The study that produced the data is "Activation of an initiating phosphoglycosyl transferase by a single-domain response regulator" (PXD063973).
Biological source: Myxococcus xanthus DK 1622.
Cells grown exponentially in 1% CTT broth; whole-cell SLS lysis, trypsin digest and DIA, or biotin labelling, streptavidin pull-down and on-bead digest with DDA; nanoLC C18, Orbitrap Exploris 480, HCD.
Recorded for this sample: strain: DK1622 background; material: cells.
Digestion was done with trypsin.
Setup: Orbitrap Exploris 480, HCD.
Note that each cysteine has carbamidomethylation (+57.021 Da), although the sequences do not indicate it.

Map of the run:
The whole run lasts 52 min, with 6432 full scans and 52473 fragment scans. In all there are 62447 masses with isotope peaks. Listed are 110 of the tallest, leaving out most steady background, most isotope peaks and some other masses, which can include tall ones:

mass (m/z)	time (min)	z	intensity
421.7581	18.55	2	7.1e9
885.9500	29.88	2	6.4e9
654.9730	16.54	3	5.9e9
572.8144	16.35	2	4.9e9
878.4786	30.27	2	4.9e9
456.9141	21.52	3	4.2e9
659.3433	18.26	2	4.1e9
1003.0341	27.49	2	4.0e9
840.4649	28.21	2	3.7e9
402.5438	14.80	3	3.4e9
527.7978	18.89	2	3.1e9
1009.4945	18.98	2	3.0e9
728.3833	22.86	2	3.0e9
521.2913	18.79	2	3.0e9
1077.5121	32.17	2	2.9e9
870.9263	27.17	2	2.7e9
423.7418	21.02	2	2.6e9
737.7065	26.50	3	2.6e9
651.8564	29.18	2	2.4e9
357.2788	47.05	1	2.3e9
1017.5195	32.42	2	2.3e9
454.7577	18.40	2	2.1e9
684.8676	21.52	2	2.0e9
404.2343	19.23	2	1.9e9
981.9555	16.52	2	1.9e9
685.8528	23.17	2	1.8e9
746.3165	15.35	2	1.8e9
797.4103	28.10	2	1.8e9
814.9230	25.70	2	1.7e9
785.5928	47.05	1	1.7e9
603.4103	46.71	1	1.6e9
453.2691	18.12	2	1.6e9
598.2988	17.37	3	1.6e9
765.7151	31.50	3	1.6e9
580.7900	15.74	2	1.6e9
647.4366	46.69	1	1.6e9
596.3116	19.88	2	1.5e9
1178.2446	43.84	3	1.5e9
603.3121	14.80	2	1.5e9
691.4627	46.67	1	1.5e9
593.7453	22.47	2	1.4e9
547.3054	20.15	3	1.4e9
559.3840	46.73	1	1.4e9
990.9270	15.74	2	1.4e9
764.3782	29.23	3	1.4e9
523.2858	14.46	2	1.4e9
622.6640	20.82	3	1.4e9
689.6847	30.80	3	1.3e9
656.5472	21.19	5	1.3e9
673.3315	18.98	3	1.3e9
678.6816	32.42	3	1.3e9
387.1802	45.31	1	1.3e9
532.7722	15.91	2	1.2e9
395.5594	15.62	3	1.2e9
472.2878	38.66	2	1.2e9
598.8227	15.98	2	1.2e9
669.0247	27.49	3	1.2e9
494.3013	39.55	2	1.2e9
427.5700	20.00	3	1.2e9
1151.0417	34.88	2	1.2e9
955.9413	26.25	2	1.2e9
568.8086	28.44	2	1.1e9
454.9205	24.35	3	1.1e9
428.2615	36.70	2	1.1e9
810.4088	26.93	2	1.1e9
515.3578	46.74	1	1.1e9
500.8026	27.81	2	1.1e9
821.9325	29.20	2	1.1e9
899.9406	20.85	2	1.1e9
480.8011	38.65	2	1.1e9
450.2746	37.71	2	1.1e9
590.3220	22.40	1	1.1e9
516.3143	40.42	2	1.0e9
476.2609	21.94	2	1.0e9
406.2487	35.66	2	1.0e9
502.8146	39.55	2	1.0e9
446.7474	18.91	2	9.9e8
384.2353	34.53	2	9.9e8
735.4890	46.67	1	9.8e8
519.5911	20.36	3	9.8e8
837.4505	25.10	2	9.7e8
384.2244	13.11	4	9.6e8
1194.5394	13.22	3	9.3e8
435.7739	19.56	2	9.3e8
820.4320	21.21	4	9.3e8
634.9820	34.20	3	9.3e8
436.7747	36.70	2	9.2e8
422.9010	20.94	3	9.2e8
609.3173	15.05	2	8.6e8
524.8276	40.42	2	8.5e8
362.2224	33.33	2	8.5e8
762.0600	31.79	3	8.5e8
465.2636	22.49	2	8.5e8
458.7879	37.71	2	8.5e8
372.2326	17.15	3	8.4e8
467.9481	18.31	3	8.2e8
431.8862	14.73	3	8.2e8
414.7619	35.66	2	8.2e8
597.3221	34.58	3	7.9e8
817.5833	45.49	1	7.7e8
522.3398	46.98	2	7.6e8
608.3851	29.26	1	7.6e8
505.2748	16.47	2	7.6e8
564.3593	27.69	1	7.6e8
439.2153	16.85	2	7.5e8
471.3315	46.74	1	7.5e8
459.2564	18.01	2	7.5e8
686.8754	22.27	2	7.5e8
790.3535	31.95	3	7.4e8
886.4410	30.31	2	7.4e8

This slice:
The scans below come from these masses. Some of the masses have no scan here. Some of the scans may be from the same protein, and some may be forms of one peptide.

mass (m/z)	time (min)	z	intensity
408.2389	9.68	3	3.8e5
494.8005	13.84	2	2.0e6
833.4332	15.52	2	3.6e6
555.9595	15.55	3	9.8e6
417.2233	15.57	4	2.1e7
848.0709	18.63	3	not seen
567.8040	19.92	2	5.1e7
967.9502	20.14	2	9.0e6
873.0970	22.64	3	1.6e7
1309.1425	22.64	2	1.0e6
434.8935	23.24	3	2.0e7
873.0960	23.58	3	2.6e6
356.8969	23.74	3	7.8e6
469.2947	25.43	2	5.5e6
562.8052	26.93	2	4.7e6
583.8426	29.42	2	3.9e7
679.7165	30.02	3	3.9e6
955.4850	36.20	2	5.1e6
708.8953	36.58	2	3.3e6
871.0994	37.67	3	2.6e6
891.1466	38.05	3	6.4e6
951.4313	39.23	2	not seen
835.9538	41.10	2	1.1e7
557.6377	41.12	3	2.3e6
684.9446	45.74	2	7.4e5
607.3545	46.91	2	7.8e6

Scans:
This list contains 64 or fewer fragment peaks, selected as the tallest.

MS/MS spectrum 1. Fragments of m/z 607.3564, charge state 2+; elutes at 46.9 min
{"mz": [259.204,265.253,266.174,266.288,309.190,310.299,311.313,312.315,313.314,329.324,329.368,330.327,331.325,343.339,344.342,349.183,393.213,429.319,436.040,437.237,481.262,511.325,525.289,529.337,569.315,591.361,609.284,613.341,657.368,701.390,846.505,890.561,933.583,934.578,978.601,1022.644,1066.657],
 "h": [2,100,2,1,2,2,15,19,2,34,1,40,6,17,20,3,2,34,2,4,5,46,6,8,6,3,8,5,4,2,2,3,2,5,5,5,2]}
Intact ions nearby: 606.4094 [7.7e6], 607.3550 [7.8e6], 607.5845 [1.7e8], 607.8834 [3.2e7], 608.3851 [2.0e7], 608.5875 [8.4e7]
Peak identities: none
Top hit: unknown

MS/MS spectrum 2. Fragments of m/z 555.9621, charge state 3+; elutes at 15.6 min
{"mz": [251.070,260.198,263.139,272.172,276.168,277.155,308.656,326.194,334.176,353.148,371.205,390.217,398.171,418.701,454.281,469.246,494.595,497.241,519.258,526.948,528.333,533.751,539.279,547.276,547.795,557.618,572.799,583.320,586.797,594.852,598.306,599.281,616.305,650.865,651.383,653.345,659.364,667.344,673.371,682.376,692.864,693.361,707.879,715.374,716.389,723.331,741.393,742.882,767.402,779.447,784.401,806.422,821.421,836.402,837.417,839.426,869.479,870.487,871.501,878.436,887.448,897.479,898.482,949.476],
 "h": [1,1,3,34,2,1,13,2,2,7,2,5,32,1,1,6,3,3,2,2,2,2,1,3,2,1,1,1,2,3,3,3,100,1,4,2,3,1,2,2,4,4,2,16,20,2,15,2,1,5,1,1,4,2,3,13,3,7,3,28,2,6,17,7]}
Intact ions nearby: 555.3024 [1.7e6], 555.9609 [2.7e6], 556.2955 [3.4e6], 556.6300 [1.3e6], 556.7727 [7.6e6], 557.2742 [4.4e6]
Peak identities:
260.20 → y2+ +LK
454.28 → y4+ +GH
583.32 → y5+ +E
682.38 → y6+ +V
779.45 → y7+ +P
390.22 → y7++
594.85 → y11++
659.36 → y12++ +E
716.39 → y13++ +N
526.95 → y14+++ +F
887.45 → b8+
650.87 → y12-NH3++
707.88 → y13-NH3++
Top hit: SFNEGRPVPVEGHLK
How sure: 90%
Other contenders: none
Source protein: Immunity MXAN-0049 protein domain-containing protein (MXAN_0847, Q1DE14)
Likely also present: YAYVPETNR, charge 2, m/z 556.77; its peaks: b3+ 398.17, b4+ 497.24, y5+ 616.31, y6+ 715.37, b6+ 723.33, y7+ 878.44, y8+ 949.48

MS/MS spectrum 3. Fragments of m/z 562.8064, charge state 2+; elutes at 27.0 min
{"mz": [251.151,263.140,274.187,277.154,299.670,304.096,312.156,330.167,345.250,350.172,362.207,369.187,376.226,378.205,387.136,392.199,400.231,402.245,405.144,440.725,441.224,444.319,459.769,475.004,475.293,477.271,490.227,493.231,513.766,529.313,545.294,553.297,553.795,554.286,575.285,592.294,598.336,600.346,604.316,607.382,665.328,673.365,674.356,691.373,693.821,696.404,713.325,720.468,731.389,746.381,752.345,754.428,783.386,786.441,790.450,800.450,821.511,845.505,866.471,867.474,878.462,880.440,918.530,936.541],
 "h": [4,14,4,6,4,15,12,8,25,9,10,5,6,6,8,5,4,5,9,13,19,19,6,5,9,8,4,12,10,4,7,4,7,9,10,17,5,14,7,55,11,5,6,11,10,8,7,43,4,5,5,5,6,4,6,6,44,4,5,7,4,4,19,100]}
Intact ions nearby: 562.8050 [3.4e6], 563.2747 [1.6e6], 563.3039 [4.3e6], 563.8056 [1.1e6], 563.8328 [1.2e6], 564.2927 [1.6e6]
Peak identities:
345.25 → y3+ +VVK
444.32 → y4+ +V
607.38 → y5+ +Y
720.47 → y6+ +L
821.51 → y7+ +T
936.54 → y8+ +D
304.10 → b3+ +GMD
405.14 → b4+ +T
918.53 → y8-H2O+
459.77 → y8-H2O++
387.14 → b4-H2O+
553.80 → prec-H2O++
554.29 → prec-NH3++
263.14 → internal YV
277.15 → internal LY
312.16 → internal DTL-H2O
330.17 → internal DTL
362.21 → internal YVV
376.23 → internal LYV
378.21 → internal TLY
475.29 → internal LYVV
477.27 → internal TLYV
493.23 → internal DTLY
Top hit: GMDTLYVVVK
How sure: 99%
Other contenders: none
Source protein: DUF2169 domain-containing protein (MXAN_2096, Q1DAJ9)

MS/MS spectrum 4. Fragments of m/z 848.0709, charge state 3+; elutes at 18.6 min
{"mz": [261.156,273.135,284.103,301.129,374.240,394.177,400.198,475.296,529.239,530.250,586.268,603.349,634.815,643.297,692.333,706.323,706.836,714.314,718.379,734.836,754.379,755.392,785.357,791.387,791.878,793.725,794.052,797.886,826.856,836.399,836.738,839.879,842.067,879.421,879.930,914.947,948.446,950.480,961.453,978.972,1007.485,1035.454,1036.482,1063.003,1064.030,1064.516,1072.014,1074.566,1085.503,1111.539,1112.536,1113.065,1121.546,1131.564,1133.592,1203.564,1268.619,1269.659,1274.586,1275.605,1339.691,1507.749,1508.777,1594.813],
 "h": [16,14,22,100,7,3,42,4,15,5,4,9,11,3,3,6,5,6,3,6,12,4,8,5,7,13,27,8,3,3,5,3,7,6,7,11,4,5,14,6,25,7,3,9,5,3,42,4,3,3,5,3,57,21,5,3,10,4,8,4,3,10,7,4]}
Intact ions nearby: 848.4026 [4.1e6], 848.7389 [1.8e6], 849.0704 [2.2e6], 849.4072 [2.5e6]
Peak identities:
261.16 → y3+ +GGK
374.24 → y4+ +L
475.30 → y5+ +T
603.35 → y7+ +GA
718.38 → y8+ +D
961.45 → y11+ +GGE
1131.56 → y13+ +GL
1268.62 → y14+ +H
634.82 → y14++
1507.75 → y17+ +PAA
754.38 → y17++
1594.81 → y18+ +S
797.89 → y18++
879.42 → y19++ +Y
914.95 → y20++ +A
950.48 → y21++ +A
978.97 → y22++ +G
1007.49 → y23++ +G
1072.01 → y24++ +E
1121.55 → y25++ +V
301.13 → b2+ +YH
400.20 → b3+ +V
529.24 → b4+ +E
586.27 → b5+ +G
714.31 → b7+ +GA
785.36 → b8+ +A
1035.45 → b10+ +YS
1203.56 → b12+ +PA
1274.59 → b13+ +A
706.32 → b14++ +H
734.84 → b15++ +G
791.39 → b16++ +L
1063.00 → y24-H2O++
1112.54 → y25-H2O++
273.14 → a2+
842.07 → prec-H2O+++
879.93 → y19++ isotope
Top hit: YHVEGGAAYSPAAHGLGGEDGATLGGK
How sure: 99%
Other contenders: none
Source protein: Lipoprotein (MXAN_6622, Q1CXY3)

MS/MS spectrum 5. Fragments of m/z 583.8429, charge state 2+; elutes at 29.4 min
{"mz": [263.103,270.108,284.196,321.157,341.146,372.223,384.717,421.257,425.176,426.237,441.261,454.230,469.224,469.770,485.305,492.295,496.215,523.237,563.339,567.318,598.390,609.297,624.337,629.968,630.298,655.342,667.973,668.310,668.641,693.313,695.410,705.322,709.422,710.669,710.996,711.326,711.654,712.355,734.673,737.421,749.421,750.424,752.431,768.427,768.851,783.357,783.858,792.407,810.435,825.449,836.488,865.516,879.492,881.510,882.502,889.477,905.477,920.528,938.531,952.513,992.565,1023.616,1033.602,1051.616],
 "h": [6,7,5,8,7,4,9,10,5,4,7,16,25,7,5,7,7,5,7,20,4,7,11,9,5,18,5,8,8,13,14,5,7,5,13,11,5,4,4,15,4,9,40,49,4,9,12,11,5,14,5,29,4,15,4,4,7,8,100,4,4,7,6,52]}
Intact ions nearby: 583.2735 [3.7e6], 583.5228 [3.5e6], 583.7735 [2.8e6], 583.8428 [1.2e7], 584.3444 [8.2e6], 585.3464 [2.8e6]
Peak identities: none
Top hit: unidentified

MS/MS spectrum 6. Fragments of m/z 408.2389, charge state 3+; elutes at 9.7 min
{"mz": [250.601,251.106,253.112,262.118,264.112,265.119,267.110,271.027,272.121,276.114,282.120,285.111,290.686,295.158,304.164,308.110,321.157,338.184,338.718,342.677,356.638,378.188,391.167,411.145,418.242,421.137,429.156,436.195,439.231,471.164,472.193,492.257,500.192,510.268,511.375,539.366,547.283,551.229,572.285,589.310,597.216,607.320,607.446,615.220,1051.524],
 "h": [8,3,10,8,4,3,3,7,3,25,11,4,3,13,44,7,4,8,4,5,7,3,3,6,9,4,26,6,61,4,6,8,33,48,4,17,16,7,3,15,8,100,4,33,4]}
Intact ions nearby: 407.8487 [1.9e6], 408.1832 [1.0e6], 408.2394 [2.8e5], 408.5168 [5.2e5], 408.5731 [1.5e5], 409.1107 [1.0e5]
Peak identities:
418.24 → y4+
547.28 → y5+ +E
342.68 → y6++ +H
378.19 → y7++ +A
539.37 → b5+
338.72 → b6++ +H
511.38 → a5+
Top hit: RVVLAHEGSVR
How sure: 90%
Other contenders: none
Source protein: histidine kinase (MXAN_6015, Q1CZM3)
Likely also present: GHSM[+15.9949]ADPATYR, charge 3, m/z 407.85; its peaks: b3+ 282.12, y2+ 338.18, b4+ 429.16, y3+ 439.23, b5+ 500.19, y4+ 510.27, y5+ 607.32, b6+ 615.22

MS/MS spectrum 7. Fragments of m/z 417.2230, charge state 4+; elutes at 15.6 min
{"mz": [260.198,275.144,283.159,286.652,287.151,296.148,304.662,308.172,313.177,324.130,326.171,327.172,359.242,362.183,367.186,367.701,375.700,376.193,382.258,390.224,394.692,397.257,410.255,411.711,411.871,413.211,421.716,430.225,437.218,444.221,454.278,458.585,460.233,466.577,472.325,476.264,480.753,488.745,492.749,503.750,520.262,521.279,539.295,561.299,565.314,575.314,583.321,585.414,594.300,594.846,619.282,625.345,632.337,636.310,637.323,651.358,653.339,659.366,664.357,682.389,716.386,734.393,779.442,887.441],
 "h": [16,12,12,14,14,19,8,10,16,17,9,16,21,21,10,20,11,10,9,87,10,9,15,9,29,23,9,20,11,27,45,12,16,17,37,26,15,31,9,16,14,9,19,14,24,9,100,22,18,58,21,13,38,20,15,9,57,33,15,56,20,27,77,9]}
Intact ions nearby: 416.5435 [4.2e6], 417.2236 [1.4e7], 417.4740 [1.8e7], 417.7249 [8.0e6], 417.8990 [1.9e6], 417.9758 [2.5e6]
The same neutral mass as scan 2, in a different charge state and at about the same time. Shared peaks include scan 2's y4+, y5+, y6+, y7+, y7++, y11++, y12++ and y13++.
Peak identities:
260.20 → y2+ +LK
397.26 → y3+ +H
454.28 → y4+ +G
583.32 → y5+ +E
682.39 → y6+ +V
779.44 → y7+ +P
390.22 → y7++
594.85 → y11++
659.37 → y12++ +E
716.39 → y13++ +N
394.69 → b7++
887.44 → b8+ +V
444.22 → b8++
492.75 → b9++ +P
565.31 → y5-H2O+
283.16 → y5-H2O++
308.17 → internal GHL
324.13 → internal EGH
326.17 → internal PVE
410.26 → internal GRPV
437.22 → internal EGHL
Top hit: SFNEGRPVPVEGHLK
How sure: 99%
Other contenders: none
Source protein: Immunity MXAN-0049 protein domain-containing protein (MXAN_0847, Q1DE14)

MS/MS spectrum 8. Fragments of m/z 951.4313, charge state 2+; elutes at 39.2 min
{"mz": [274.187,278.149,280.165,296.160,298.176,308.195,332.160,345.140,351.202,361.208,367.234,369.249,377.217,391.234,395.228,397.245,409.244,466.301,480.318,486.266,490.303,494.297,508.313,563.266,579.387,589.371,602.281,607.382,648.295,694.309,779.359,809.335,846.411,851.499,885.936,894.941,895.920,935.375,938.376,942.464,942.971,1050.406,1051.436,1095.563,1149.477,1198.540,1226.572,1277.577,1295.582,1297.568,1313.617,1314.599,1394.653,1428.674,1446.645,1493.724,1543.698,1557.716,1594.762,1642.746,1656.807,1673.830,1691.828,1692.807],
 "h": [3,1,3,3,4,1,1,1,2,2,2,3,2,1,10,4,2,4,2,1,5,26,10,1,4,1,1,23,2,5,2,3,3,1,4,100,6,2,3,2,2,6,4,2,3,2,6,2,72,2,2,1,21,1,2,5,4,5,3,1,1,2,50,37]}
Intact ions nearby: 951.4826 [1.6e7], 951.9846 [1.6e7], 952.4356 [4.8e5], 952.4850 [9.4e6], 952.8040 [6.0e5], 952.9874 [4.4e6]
Peak identities:
274.19 → y2+ +VR
486.27 → y4+ +PD
1226.57 → y10+
1313.62 → y11+ +S
1557.72 → y13+ +PF
779.36 → y13++
345.14 → b3+ +NET
1295.58 → y11-H2O+
648.30 → y11-H2O++
Top hit: NETPFSPSMFMFPDVR
How sure: 90%
Other contenders: none
Source protein: DUF2169 domain-containing protein (MXAN_2096, Q1DAJ9)
Likely also present: IPPTVVPFLEDMSDDVK, charge 2, m/z 951.48; its peaks: b3+ 308.20, y3+ 361.21, b4+ 409.24, b5+ 508.31, y5+ 563.27, b6+ 607.38, y6+ 694.31, y7+ 809.34, b8+ 851.50, y8+ 938.38, y12+ 1394.65, y13+ 1493.72, y14+ 1594.76, y15+ 1691.83

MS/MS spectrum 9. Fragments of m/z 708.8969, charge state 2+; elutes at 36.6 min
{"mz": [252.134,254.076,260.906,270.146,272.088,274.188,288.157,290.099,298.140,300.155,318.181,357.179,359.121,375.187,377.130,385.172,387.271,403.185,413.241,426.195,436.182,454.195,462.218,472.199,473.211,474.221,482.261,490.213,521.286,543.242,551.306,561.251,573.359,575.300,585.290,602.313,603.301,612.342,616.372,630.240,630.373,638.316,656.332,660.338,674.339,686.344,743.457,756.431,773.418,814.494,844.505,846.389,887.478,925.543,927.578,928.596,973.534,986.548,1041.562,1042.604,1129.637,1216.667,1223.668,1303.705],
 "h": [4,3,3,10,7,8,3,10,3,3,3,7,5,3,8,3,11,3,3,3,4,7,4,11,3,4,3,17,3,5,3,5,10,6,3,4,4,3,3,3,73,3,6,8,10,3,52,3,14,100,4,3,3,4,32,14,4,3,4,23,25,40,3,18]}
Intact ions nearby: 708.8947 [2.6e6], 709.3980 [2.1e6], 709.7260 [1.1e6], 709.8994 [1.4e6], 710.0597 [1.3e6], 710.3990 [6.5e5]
Peak identities:
274.19 → y2+ +VR
387.27 → y3+ +L
630.37 → y5+ +GW
743.46 → y6+ +L
814.49 → y7+ +A
927.58 → y8+ +I
1042.60 → y9+ +D
1129.64 → y10+ +S
1216.67 → y11+ +S
1303.71 → y12+ +S
288.16 → b3+ +LSS
375.19 → b4+ +S
490.21 → b5+ +D
603.30 → b6+ +I
674.34 → b7+ +A
270.15 → b3-H2O+
357.18 → b4-H2O+
472.20 → b5-H2O+
585.29 → b6-H2O+
656.33 → b7-H2O+
462.22 → a5+
575.30 → a6+
272.09 → internal SSD-H2O
290.10 → internal SSD
300.16 → internal DIA
377.13 → internal SSSD
403.19 → internal SSDI
413.24 → internal DIAL
Top hit: LSSSDIALGWLVR
How sure: 99%
Other contenders: none
Source protein: histidine kinase (MXAN_6223, Q1CZ19)

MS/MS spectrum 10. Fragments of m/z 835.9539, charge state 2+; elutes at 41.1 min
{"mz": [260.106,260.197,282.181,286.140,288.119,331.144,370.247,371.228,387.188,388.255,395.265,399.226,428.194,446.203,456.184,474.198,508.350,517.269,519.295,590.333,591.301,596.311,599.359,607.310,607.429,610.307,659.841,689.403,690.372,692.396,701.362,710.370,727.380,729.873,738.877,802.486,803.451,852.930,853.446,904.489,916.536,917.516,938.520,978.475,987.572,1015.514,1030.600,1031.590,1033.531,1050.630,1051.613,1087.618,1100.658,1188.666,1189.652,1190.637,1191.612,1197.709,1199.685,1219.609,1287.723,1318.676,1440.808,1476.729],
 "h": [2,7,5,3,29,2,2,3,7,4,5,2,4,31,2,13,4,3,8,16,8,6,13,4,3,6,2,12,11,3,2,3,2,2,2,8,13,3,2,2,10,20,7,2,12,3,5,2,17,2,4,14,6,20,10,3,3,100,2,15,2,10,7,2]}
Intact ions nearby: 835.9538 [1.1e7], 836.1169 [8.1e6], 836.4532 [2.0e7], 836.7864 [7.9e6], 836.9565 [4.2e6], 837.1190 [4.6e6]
Peak identities:
260.20 → y2+ +IK
591.30 → y5+ +SED
690.37 → y6+ +V
803.45 → y7+ +I
916.54 → y8+ +L
987.57 → y9+ +A
1100.66 → y10+ +L
1197.71 → y11+ +P
599.36 → y11++
692.40 → y12++ +W
1440.81 → y13+ +G
288.12 → b3+ +TEG
474.20 → b4+ +W
456.18 → b4-H2O+
446.20 → a4+
282.18 → internal PLA
395.27 → internal PLAL
508.35 → internal PLALI
Top hit: TEGWPLALIVSEDIK
How sure: 99%
Other contenders: none
Source protein: Immunity MXAN-0049 protein domain-containing protein (MXAN_0847, Q1DE14)
Likely also present: LQVEHPVTEWVTGLDLVAMQIK, charge 3, m/z 836.12; its peaks: y3+ 388.26, y4+ 519.30, y5+ 590.33, y6+ 689.40, y7+ 802.49, b8+ 904.49, y8+ 917.52, y9+ 1030.60, b9+ 1033.53, y10+ 1087.62, y11+ 1188.67, b10+ 1219.61, b11+ 1318.68

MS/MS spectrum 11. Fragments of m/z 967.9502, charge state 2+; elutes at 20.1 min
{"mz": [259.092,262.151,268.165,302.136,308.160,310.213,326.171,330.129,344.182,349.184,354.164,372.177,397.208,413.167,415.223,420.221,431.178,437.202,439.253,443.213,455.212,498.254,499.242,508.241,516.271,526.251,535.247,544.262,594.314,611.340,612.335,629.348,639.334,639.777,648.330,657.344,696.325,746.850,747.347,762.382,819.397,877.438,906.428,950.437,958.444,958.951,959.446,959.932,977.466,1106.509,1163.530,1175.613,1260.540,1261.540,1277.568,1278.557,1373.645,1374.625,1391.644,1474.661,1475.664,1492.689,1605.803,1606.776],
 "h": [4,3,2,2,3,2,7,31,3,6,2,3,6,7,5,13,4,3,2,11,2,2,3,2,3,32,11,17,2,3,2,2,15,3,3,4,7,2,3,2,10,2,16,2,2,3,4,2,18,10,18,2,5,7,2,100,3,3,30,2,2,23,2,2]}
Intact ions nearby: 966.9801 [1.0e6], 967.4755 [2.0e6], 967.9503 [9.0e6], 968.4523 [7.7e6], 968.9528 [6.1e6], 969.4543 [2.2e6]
Peak identities:
262.15 → y2+ +SR
349.18 → y3+ +S
420.22 → y4+ +A
535.25 → y5+ +D
648.33 → y6+ +I
762.38 → y7+ +N
819.40 → y8+ +G
906.43 → y9+ +S
977.47 → y10+ +A
1106.51 → y11+ +E
1163.53 → y12+ +G
1278.56 → y13+ +N[+0.9840]
639.78 → y13++
1391.64 → y14+ +I
696.33 → y14++
1492.69 → y15+ +T
746.85 → y15++
330.13 → b3+ +AEE
443.21 → b4+ +L
544.26 → b5+ +T
657.34 → b6+ +I
958.44 → b9+ +N[+0.9840]GE
1260.54 → y13-H2O+
1261.54 → y13-NH3+
1374.63 → y14-NH3+
1475.66 → y15-NH3+
526.25 → b5-H2O+
639.33 → b6-H2O+
302.14 → a3+
415.22 → a4+
629.35 → a6+
958.95 → prec-H2O++
959.45 → prec-NH3++
259.09 → internal EE
326.17 → internal ELT-H2O
344.18 → internal ELT
354.16 → internal EEL-H2O
372.18 → internal EEL
747.35 → y15++ isotope
Top hit: AEELTIN[+0.9840]GEASGNIDASSR
How sure: 99%
Other contenders: none
Source protein: Bactofilin BacN (bacN, Q1D3H0)

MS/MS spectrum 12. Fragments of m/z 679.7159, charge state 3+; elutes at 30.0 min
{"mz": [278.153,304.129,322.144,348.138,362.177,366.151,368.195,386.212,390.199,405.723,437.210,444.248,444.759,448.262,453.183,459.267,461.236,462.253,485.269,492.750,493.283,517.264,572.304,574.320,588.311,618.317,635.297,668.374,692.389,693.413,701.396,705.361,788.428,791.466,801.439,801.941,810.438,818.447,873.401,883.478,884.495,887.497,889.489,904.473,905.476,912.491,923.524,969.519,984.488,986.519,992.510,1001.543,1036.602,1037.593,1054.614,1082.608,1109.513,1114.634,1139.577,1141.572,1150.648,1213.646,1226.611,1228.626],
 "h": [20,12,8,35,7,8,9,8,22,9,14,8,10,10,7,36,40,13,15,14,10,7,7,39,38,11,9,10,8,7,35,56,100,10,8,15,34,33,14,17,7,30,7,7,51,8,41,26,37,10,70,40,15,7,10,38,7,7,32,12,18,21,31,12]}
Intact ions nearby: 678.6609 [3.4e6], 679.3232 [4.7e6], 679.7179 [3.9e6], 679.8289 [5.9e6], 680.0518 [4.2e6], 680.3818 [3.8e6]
Peak identities:
459.27 → y4+
588.31 → y5+ +E
701.40 → y6+ +L
788.43 → y7+ +S
887.50 → y8+ +V
444.25 → y8++
1001.54 → y9+ +N
1114.63 → y10+ +I
485.27 → b5+
810.44 → b8+ +PVE
405.72 → b8++
923.52 → b9+ +L
1036.60 → b10+ +I
1150.65 → b11+ +N
818.45 → b16++
889.49 → y17-H2O++
Top hit: LKGGEPVELINVSLEGVQR
How sure: 99%
Other contenders: none
Source protein: DUF2169 domain-containing protein (MXAN_2096, Q1DAJ9)
Likely also present: MSFSSLMLANEK, charge 2, m/z 679.33; its peaks: b3+ 366.15, y3+ 390.20, b4+ 453.18, y4+ 461.24, y5+ 574.32, y6+ 705.36, y8+ 905.48, y9+ 992.51, y10+ 1139.58, y11+ 1226.61

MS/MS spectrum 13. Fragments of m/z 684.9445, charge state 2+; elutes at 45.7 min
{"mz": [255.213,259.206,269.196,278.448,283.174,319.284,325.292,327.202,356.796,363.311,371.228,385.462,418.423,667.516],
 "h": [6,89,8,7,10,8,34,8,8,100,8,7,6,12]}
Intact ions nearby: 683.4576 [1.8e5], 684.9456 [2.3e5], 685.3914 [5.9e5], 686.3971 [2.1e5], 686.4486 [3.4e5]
Peak identities: none
Top hit: not identified

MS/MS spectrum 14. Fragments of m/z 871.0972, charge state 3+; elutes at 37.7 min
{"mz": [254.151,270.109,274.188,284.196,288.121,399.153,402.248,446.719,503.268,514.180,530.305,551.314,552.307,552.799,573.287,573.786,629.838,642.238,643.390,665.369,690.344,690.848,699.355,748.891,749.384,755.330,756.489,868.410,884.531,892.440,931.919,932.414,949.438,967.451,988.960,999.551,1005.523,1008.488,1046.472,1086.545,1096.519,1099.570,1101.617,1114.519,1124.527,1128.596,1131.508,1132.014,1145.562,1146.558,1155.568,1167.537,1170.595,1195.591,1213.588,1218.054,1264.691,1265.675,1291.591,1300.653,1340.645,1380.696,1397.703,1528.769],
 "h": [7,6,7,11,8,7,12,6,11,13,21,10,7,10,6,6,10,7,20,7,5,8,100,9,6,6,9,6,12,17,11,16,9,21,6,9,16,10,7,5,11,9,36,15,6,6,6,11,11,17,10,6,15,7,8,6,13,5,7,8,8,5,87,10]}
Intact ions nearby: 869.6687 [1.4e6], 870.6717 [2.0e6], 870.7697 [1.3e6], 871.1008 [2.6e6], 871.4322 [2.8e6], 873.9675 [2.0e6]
Peak identities: none
Top hit: unknown

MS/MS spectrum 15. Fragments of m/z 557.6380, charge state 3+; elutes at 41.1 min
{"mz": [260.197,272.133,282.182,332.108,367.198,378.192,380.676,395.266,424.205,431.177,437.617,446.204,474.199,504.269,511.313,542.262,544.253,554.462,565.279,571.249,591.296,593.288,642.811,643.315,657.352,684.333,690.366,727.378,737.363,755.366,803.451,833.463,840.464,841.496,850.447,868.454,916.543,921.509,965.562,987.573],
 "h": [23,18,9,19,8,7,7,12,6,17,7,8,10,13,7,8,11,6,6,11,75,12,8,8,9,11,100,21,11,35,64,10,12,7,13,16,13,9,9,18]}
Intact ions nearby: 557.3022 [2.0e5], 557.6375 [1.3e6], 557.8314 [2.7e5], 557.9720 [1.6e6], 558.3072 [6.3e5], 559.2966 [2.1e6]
Same neutral mass as scan 10, in a different charge state and at about the same time. The peaks in common include that scan's b4+, y2+, y5+, y6+, y7+, y8+ and y9+.
Peak identities:
260.20 → y2+ +IK
504.27 → y4+ +ED
591.30 → y5+ +S
690.37 → y6+ +V
803.45 → y7+ +I
916.54 → y8+ +L
987.57 → y9+ +A
474.20 → b4+
571.25 → b5+ +P
684.33 → b6+ +L
755.37 → b7+ +A
868.45 → b8+ +L
737.36 → b7-H2O+
850.45 → b8-H2O+
446.20 → a4+
727.38 → a7+
840.46 → a8+
282.18 → internal PLA
332.11 → internal SED
395.27 → internal PLAL
431.18 → internal VSED
Top hit: TEGWPLALIVSEDIK
How sure: 99%
Other contenders: none
Source protein: Immunity MXAN-0049 protein domain-containing protein (MXAN_0847, Q1DE14)

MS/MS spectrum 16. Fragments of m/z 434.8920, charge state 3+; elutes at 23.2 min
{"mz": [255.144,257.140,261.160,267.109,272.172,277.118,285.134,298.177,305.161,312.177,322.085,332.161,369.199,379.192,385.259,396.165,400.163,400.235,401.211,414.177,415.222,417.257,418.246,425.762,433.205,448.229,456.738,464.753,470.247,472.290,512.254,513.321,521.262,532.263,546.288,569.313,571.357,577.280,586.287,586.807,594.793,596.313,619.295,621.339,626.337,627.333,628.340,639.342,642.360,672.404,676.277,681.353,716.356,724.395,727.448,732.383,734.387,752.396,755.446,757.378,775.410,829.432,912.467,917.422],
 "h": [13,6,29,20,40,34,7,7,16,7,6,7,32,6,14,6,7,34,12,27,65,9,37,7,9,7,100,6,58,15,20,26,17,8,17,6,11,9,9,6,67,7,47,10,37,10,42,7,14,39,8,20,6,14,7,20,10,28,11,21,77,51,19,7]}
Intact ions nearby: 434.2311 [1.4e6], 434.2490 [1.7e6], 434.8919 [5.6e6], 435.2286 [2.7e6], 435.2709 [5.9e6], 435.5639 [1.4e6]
Peak identities:
312.18 → y2+ +HR
369.20 → y3+ +G
470.25 → y4+ +T
569.31 → y5+ +V
626.34 → y6+ +G
757.38 → y7+ +M
379.19 → y7++
401.21 → y11+++
433.21 → b4+
546.29 → b5+ +I
305.16 → y6-NH3++
Top hit: TPSFIMGVTGHR
How sure: 98%
Other contenders: none
Source protein: Protein FrzA (frzA, P43498)

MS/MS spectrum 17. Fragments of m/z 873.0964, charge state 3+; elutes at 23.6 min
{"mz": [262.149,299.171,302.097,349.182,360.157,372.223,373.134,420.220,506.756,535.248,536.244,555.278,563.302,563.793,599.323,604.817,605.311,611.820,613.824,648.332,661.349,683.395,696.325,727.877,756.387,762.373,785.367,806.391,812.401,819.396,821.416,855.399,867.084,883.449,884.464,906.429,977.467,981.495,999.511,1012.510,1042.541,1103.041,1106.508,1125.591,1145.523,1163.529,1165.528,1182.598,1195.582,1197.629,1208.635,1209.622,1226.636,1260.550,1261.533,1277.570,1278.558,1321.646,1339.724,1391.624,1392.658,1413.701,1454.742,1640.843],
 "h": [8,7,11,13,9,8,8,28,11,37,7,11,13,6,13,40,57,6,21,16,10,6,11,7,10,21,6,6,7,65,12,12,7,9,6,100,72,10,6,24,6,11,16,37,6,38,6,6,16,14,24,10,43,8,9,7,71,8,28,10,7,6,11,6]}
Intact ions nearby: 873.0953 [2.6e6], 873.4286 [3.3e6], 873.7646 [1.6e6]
Against scan 11, this peptide measures about 682.38 Da heavier. Shared peaks include that scan's y8+, y9+, y10+, y11+, y12+, y13+, y14+ and y14++. Moved by the same mass: scan 11's b3+ to 1012.51 (b9+ here), b4+ to 1125.59 (b10+ here), b5+ to 1226.64 (b11+ here), b6+ to 1339.72 (b12+ here).
Peak identities:
262.15 → y2+ +SR
349.18 → y3+ +S
420.22 → y4+ +A
535.25 → y5+ +D
648.33 → y6+ +I
762.37 → y7+ +N
819.40 → y8+ +G
906.43 → y9+ +S
977.47 → y10+ +A
1106.51 → y11+ +E
1163.53 → y12+ +G
1278.56 → y13+ +N[+0.9840]
1391.62 → y14+ +I
696.33 → y14++
1195.58 → y23++
299.17 → b3+ +VQA
1012.51 → b9+
506.76 → b9++
1125.59 → b10+ +L
563.30 → b10++
1226.64 → b11+ +T
613.82 → b11++
1339.72 → b12+ +I
1454.74 → b13+ +N[+0.9840]
727.88 → b13++
756.39 → b14++ +G
1145.52 → y12-H2O+
1260.55 → y13-H2O+
1261.53 → y13-NH3+
1208.64 → b11-H2O+
1209.62 → b11-NH3+
604.82 → b11-H2O++
605.31 → b11-NH3++
812.40 → b15-NH3++
867.08 → prec-H2O+++
302.10 → internal N[+0.9840]GE
373.13 → internal N[+0.9840]GEA
Top hit: VQADIRAEELTIN[+0.9840]GEASGNIDASSR
How sure: 99%
Other contenders: none
Source protein: Bactofilin BacN (bacN, Q1D3H0)

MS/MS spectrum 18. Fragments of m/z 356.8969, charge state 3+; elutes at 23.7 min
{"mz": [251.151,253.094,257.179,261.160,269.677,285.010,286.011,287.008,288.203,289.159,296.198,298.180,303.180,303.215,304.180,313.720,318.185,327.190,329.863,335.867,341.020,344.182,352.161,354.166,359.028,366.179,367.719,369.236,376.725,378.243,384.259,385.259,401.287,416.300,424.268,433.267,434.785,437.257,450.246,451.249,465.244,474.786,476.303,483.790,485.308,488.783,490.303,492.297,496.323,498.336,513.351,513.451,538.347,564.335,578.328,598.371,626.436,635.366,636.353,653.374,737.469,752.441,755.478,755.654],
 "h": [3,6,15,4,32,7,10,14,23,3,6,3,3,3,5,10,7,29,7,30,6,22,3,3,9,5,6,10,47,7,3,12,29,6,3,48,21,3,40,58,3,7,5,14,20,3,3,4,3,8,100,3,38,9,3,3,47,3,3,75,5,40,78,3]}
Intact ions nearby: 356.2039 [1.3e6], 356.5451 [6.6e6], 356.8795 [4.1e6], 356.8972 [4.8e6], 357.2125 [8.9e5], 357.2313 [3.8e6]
Peak identities:
303.22 → y2+ +RK
416.30 → y3+ +L
513.35 → y4+ +P
257.18 → y4++
626.44 → y5+ +L
313.72 → y5++
755.48 → y6+ +E
378.24 → y6++
434.79 → y7++ +L
485.31 → y8++ +T
496.32 → y4-NH3+
737.47 → y6-H2O+
369.24 → y6-H2O++
476.30 → y8-H2O++
296.20 → b3-H2O+
344.18 → internal TLE
Top hit: VTLELPLRK
How sure: 99%
Other contenders: none
Source protein: histidine kinase (MXAN_6223, Q1CZ19)

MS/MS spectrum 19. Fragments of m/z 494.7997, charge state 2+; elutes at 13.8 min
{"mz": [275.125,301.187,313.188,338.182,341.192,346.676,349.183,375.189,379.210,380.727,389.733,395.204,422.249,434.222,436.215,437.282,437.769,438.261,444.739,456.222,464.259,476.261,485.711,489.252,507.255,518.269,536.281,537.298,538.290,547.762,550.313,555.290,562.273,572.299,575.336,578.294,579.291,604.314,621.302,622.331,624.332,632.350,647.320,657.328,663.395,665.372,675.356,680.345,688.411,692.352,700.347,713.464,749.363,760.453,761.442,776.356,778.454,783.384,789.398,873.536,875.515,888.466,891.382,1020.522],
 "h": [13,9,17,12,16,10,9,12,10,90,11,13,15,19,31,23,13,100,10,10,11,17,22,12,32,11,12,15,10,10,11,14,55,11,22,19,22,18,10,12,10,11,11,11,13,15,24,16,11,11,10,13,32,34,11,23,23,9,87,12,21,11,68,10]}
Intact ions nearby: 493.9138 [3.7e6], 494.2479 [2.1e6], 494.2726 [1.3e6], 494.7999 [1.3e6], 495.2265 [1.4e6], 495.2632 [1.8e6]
Peak identities:
301.19 → y3+ +GKP
665.37 → y6+ +QHV
778.45 → y7+ +I
389.73 → y7++
875.52 → y8+ +P
438.26 → y8++
688.41 → b6+
873.54 → b8+ +GK
761.44 → y7-NH3+
Top hit: IPIQHVGKP
How sure: 98%
Other contenders: none
Source protein: Immunity MXAN-0049 protein domain-containing protein (MXAN_0847, Q1DE14)

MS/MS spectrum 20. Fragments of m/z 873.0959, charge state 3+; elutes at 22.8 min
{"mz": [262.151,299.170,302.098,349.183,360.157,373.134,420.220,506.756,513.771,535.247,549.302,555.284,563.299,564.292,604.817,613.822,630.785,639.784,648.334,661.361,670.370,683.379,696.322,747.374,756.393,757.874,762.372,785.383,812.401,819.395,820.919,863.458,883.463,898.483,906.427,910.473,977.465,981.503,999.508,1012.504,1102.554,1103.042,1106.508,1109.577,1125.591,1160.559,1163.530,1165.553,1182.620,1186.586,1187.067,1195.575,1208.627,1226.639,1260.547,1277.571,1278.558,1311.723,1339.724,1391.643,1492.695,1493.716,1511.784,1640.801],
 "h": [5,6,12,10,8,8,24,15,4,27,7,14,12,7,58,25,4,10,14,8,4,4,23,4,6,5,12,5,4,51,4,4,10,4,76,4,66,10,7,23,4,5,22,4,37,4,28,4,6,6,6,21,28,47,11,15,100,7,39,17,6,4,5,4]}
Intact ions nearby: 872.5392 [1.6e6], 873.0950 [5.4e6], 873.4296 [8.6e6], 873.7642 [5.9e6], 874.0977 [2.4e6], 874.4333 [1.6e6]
Same precursor as scan 17. Shared peaks include that scan's y9+, y10+, y11+, y12+, y13+, y14+, y14++ and y23++.
Peak identities:
262.15 → y2+ +SR
349.18 → y3+ +S
420.22 → y4+ +A
535.25 → y5+ +D
648.33 → y6+ +I
762.37 → y7+ +N
819.40 → y8+ +G
906.43 → y9+ +S
977.47 → y10+ +A
1106.51 → y11+ +E
1163.53 → y12+ +G
1278.56 → y13+ +N[+0.9840]
639.78 → y13++
1391.64 → y14+ +I
696.32 → y14++
1492.70 → y15+ +T
1102.55 → y21++
1195.58 → y23++ +AD
299.17 → b3+ +VQA
683.38 → b6+ +DIR
883.46 → b8+ +AE
1012.50 → b9+ +E
506.76 → b9++
1125.59 → b10+ +L
563.30 → b10++
1226.64 → b11+ +T
613.82 → b11++
1339.72 → b12+ +I
670.37 → b12++
1511.78 → b14+ +N[+0.9840]G
756.39 → b14++
1640.80 → b15+ +E
820.92 → b15++
1260.55 → y13-H2O+
1187.07 → y23-NH3++
1208.63 → b11-H2O+
604.82 → b11-H2O++
661.36 → b12-H2O++
812.40 → b15-NH3++
1311.72 → a12+
302.10 → internal N[+0.9840]GE
373.13 → internal N[+0.9840]GEA
Top hit: VQADIRAEELTIN[+0.9840]GEASGNIDASSR
How sure: 99%
Other contenders: none
Source protein: Bactofilin BacN (bacN, Q1D3H0)

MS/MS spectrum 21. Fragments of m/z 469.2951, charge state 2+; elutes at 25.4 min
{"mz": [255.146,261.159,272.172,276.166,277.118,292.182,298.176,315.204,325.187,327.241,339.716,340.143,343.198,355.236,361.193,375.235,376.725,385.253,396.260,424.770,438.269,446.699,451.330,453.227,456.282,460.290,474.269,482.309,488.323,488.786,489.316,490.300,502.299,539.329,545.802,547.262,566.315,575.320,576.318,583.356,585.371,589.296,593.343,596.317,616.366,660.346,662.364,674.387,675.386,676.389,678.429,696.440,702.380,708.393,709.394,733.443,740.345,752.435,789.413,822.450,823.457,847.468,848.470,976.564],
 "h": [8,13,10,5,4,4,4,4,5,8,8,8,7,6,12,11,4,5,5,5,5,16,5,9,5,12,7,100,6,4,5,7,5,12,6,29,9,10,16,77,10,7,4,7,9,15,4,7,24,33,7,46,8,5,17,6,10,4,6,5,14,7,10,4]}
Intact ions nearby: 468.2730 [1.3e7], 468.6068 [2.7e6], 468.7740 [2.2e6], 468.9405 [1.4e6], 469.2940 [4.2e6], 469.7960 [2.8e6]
Peak identities:
272.17 → y2+ +PR
385.25 → y3+ +L
482.31 → y4+ +P
583.36 → y5+ +T
292.18 → y5++
696.44 → y6+ +L
355.24 → b4+
456.28 → b5+ +T
255.15 → y2-NH3+
678.43 → y6-H2O+
339.72 → y6-H2O++
396.26 → y7-H2O++
424.77 → y8-H2O++
438.27 → b5-H2O+
327.24 → a4+
460.29 → prec-H2O++
Top hit: AGLLTPLPR
How sure: 99%
Other contenders: none
Source protein: Protein FrzA (frzA, P43498)
Likely also present: MHALIVYDDLSK, charge 3, m/z 468.91; its peaks: b3+ 340.14, b4+ 453.23, b5+ 566.32, y6+ 740.35

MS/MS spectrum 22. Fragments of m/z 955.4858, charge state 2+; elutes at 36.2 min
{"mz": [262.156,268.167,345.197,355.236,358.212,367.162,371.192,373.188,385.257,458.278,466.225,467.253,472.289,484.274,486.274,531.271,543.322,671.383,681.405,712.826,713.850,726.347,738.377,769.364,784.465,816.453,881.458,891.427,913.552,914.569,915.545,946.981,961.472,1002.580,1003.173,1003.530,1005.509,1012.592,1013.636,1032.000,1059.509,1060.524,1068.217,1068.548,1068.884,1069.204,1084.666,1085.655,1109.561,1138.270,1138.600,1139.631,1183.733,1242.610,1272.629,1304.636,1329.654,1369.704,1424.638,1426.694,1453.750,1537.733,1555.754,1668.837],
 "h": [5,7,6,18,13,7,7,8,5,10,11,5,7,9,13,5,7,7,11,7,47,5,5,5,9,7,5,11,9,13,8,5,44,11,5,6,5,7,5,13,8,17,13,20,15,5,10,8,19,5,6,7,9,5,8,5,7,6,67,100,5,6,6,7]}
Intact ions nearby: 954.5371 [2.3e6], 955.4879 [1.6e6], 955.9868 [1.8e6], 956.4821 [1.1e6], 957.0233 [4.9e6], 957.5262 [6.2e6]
Peak identities:
531.27 → y4+
961.47 → y7+ +PFW
1060.52 → y8+ +V
1272.63 → y10+ +PD
1329.65 → y11+ +G
1426.69 → y12+ +P
713.85 → y12++
1555.75 → y13+ +E
1668.84 → y14+ +L
355.24 → b3+ +LQL
484.27 → b4+ +E
1537.73 → y13-H2O+
769.36 → y13-H2O++
467.25 → b4-NH3+
946.98 → prec-NH3++
367.16 → internal PGPD
371.19 → internal QLE
Top hit: LQLEPGPDVPFWCPVR
How sure: 99%
Other contenders: none
Source protein: histidine kinase (MXAN_6223, Q1CZ19)
Likely also present: GAPFLPSDEDTFDVMLR, charge 2, m/z 955.45; its peaks: b4+ 373.19, b5+ 486.27, y7+ 881.46, y12+ 1424.64

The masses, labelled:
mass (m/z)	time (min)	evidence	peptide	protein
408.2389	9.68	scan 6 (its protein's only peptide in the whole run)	RVVLAHEGSVR	histidine kinase (Q1CZM3) (rests on one peptide)
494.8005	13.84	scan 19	IPIQHVGKP	Immunity MXAN-0049 protein domain-containing protein (Q1DE14)
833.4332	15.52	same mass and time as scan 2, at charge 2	SFNEGRPVPVEGHLK	Immunity MXAN-0049 protein domain-containing protein (Q1DE14)
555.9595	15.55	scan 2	SFNEGRPVPVEGHLK	Immunity MXAN-0049 protein domain-containing protein (Q1DE14)
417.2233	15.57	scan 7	SFNEGRPVPVEGHLK	Immunity MXAN-0049 protein domain-containing protein (Q1DE14)
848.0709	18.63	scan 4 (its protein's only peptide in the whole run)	YHVEGGAAYSPAAHGLGGEDGATLGGK	Lipoprotein (Q1CXY3) (rests on one peptide)
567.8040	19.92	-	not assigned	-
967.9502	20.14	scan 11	AEELTIN[+0.9840]GEASGNIDASSR	bacN
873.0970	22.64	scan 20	VQADIRAEELTIN[+0.9840]GEASGNIDASSR	bacN
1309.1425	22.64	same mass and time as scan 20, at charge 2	VQADIRAEELTIN[+0.9840]GEASGNIDASSR	bacN
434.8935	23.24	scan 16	TPSFIMGVTGHR	frzA
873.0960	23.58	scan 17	VQADIRAEELTIN[+0.9840]GEASGNIDASSR	bacN
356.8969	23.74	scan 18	VTLELPLRK	histidine kinase (Q1CZ19)
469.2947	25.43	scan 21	AGLLTPLPR	frzA
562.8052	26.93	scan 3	GMDTLYVVVK	DUF2169 domain-containing protein (Q1DAJ9)
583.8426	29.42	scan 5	not assigned	-
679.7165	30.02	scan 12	LKGGEPVELINVSLEGVQR	DUF2169 domain-containing protein (Q1DAJ9)
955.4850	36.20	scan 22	LQLEPGPDVPFWCPVR	histidine kinase (Q1CZ19)
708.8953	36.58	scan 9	LSSSDIALGWLVR	histidine kinase (Q1CZ19)
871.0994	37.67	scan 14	not assigned	-
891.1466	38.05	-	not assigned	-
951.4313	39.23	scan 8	NETPFSPSMFMFPDVR	DUF2169 domain-containing protein (Q1DAJ9)
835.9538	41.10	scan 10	TEGWPLALIVSEDIK	Immunity MXAN-0049 protein domain-containing protein (Q1DE14)
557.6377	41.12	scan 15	TEGWPLALIVSEDIK	Immunity MXAN-0049 protein domain-containing protein (Q1DE14)
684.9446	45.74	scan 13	not assigned	-
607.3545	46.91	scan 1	not assigned	-

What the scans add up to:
- Scans 2, 7, 10, 15 and 19: 3 peptides of Immunity MXAN-0049 protein domain-containing protein (MXAN_0847, Q1DE14). These scans cover residues 39-62 and 161-175 of its 191 residues.
- Scans 3, 8 and 12: 3 peptides of DUF2169 domain-containing protein (MXAN_2096, Q1DAJ9). These scans cover residues 6-31 and 254-272 of its 341 residues.
- Scans 9, 18 and 22: 3 peptides of histidine kinase (MXAN_6223, Q1CZ19). These scans cover residues 5-17, 299-314 and 412-420 of its 427 residues.
- Scans 11, 17 and 20: 2 peptides of Bactofilin BacN (bacN, Q1D3H0). These scans cover residues 49-73 of its 113 residues.
- Scans 16 and 21: 2 peptides of Protein FrzA (frzA, P43498). These scans cover residues 40-60 of its 160 residues.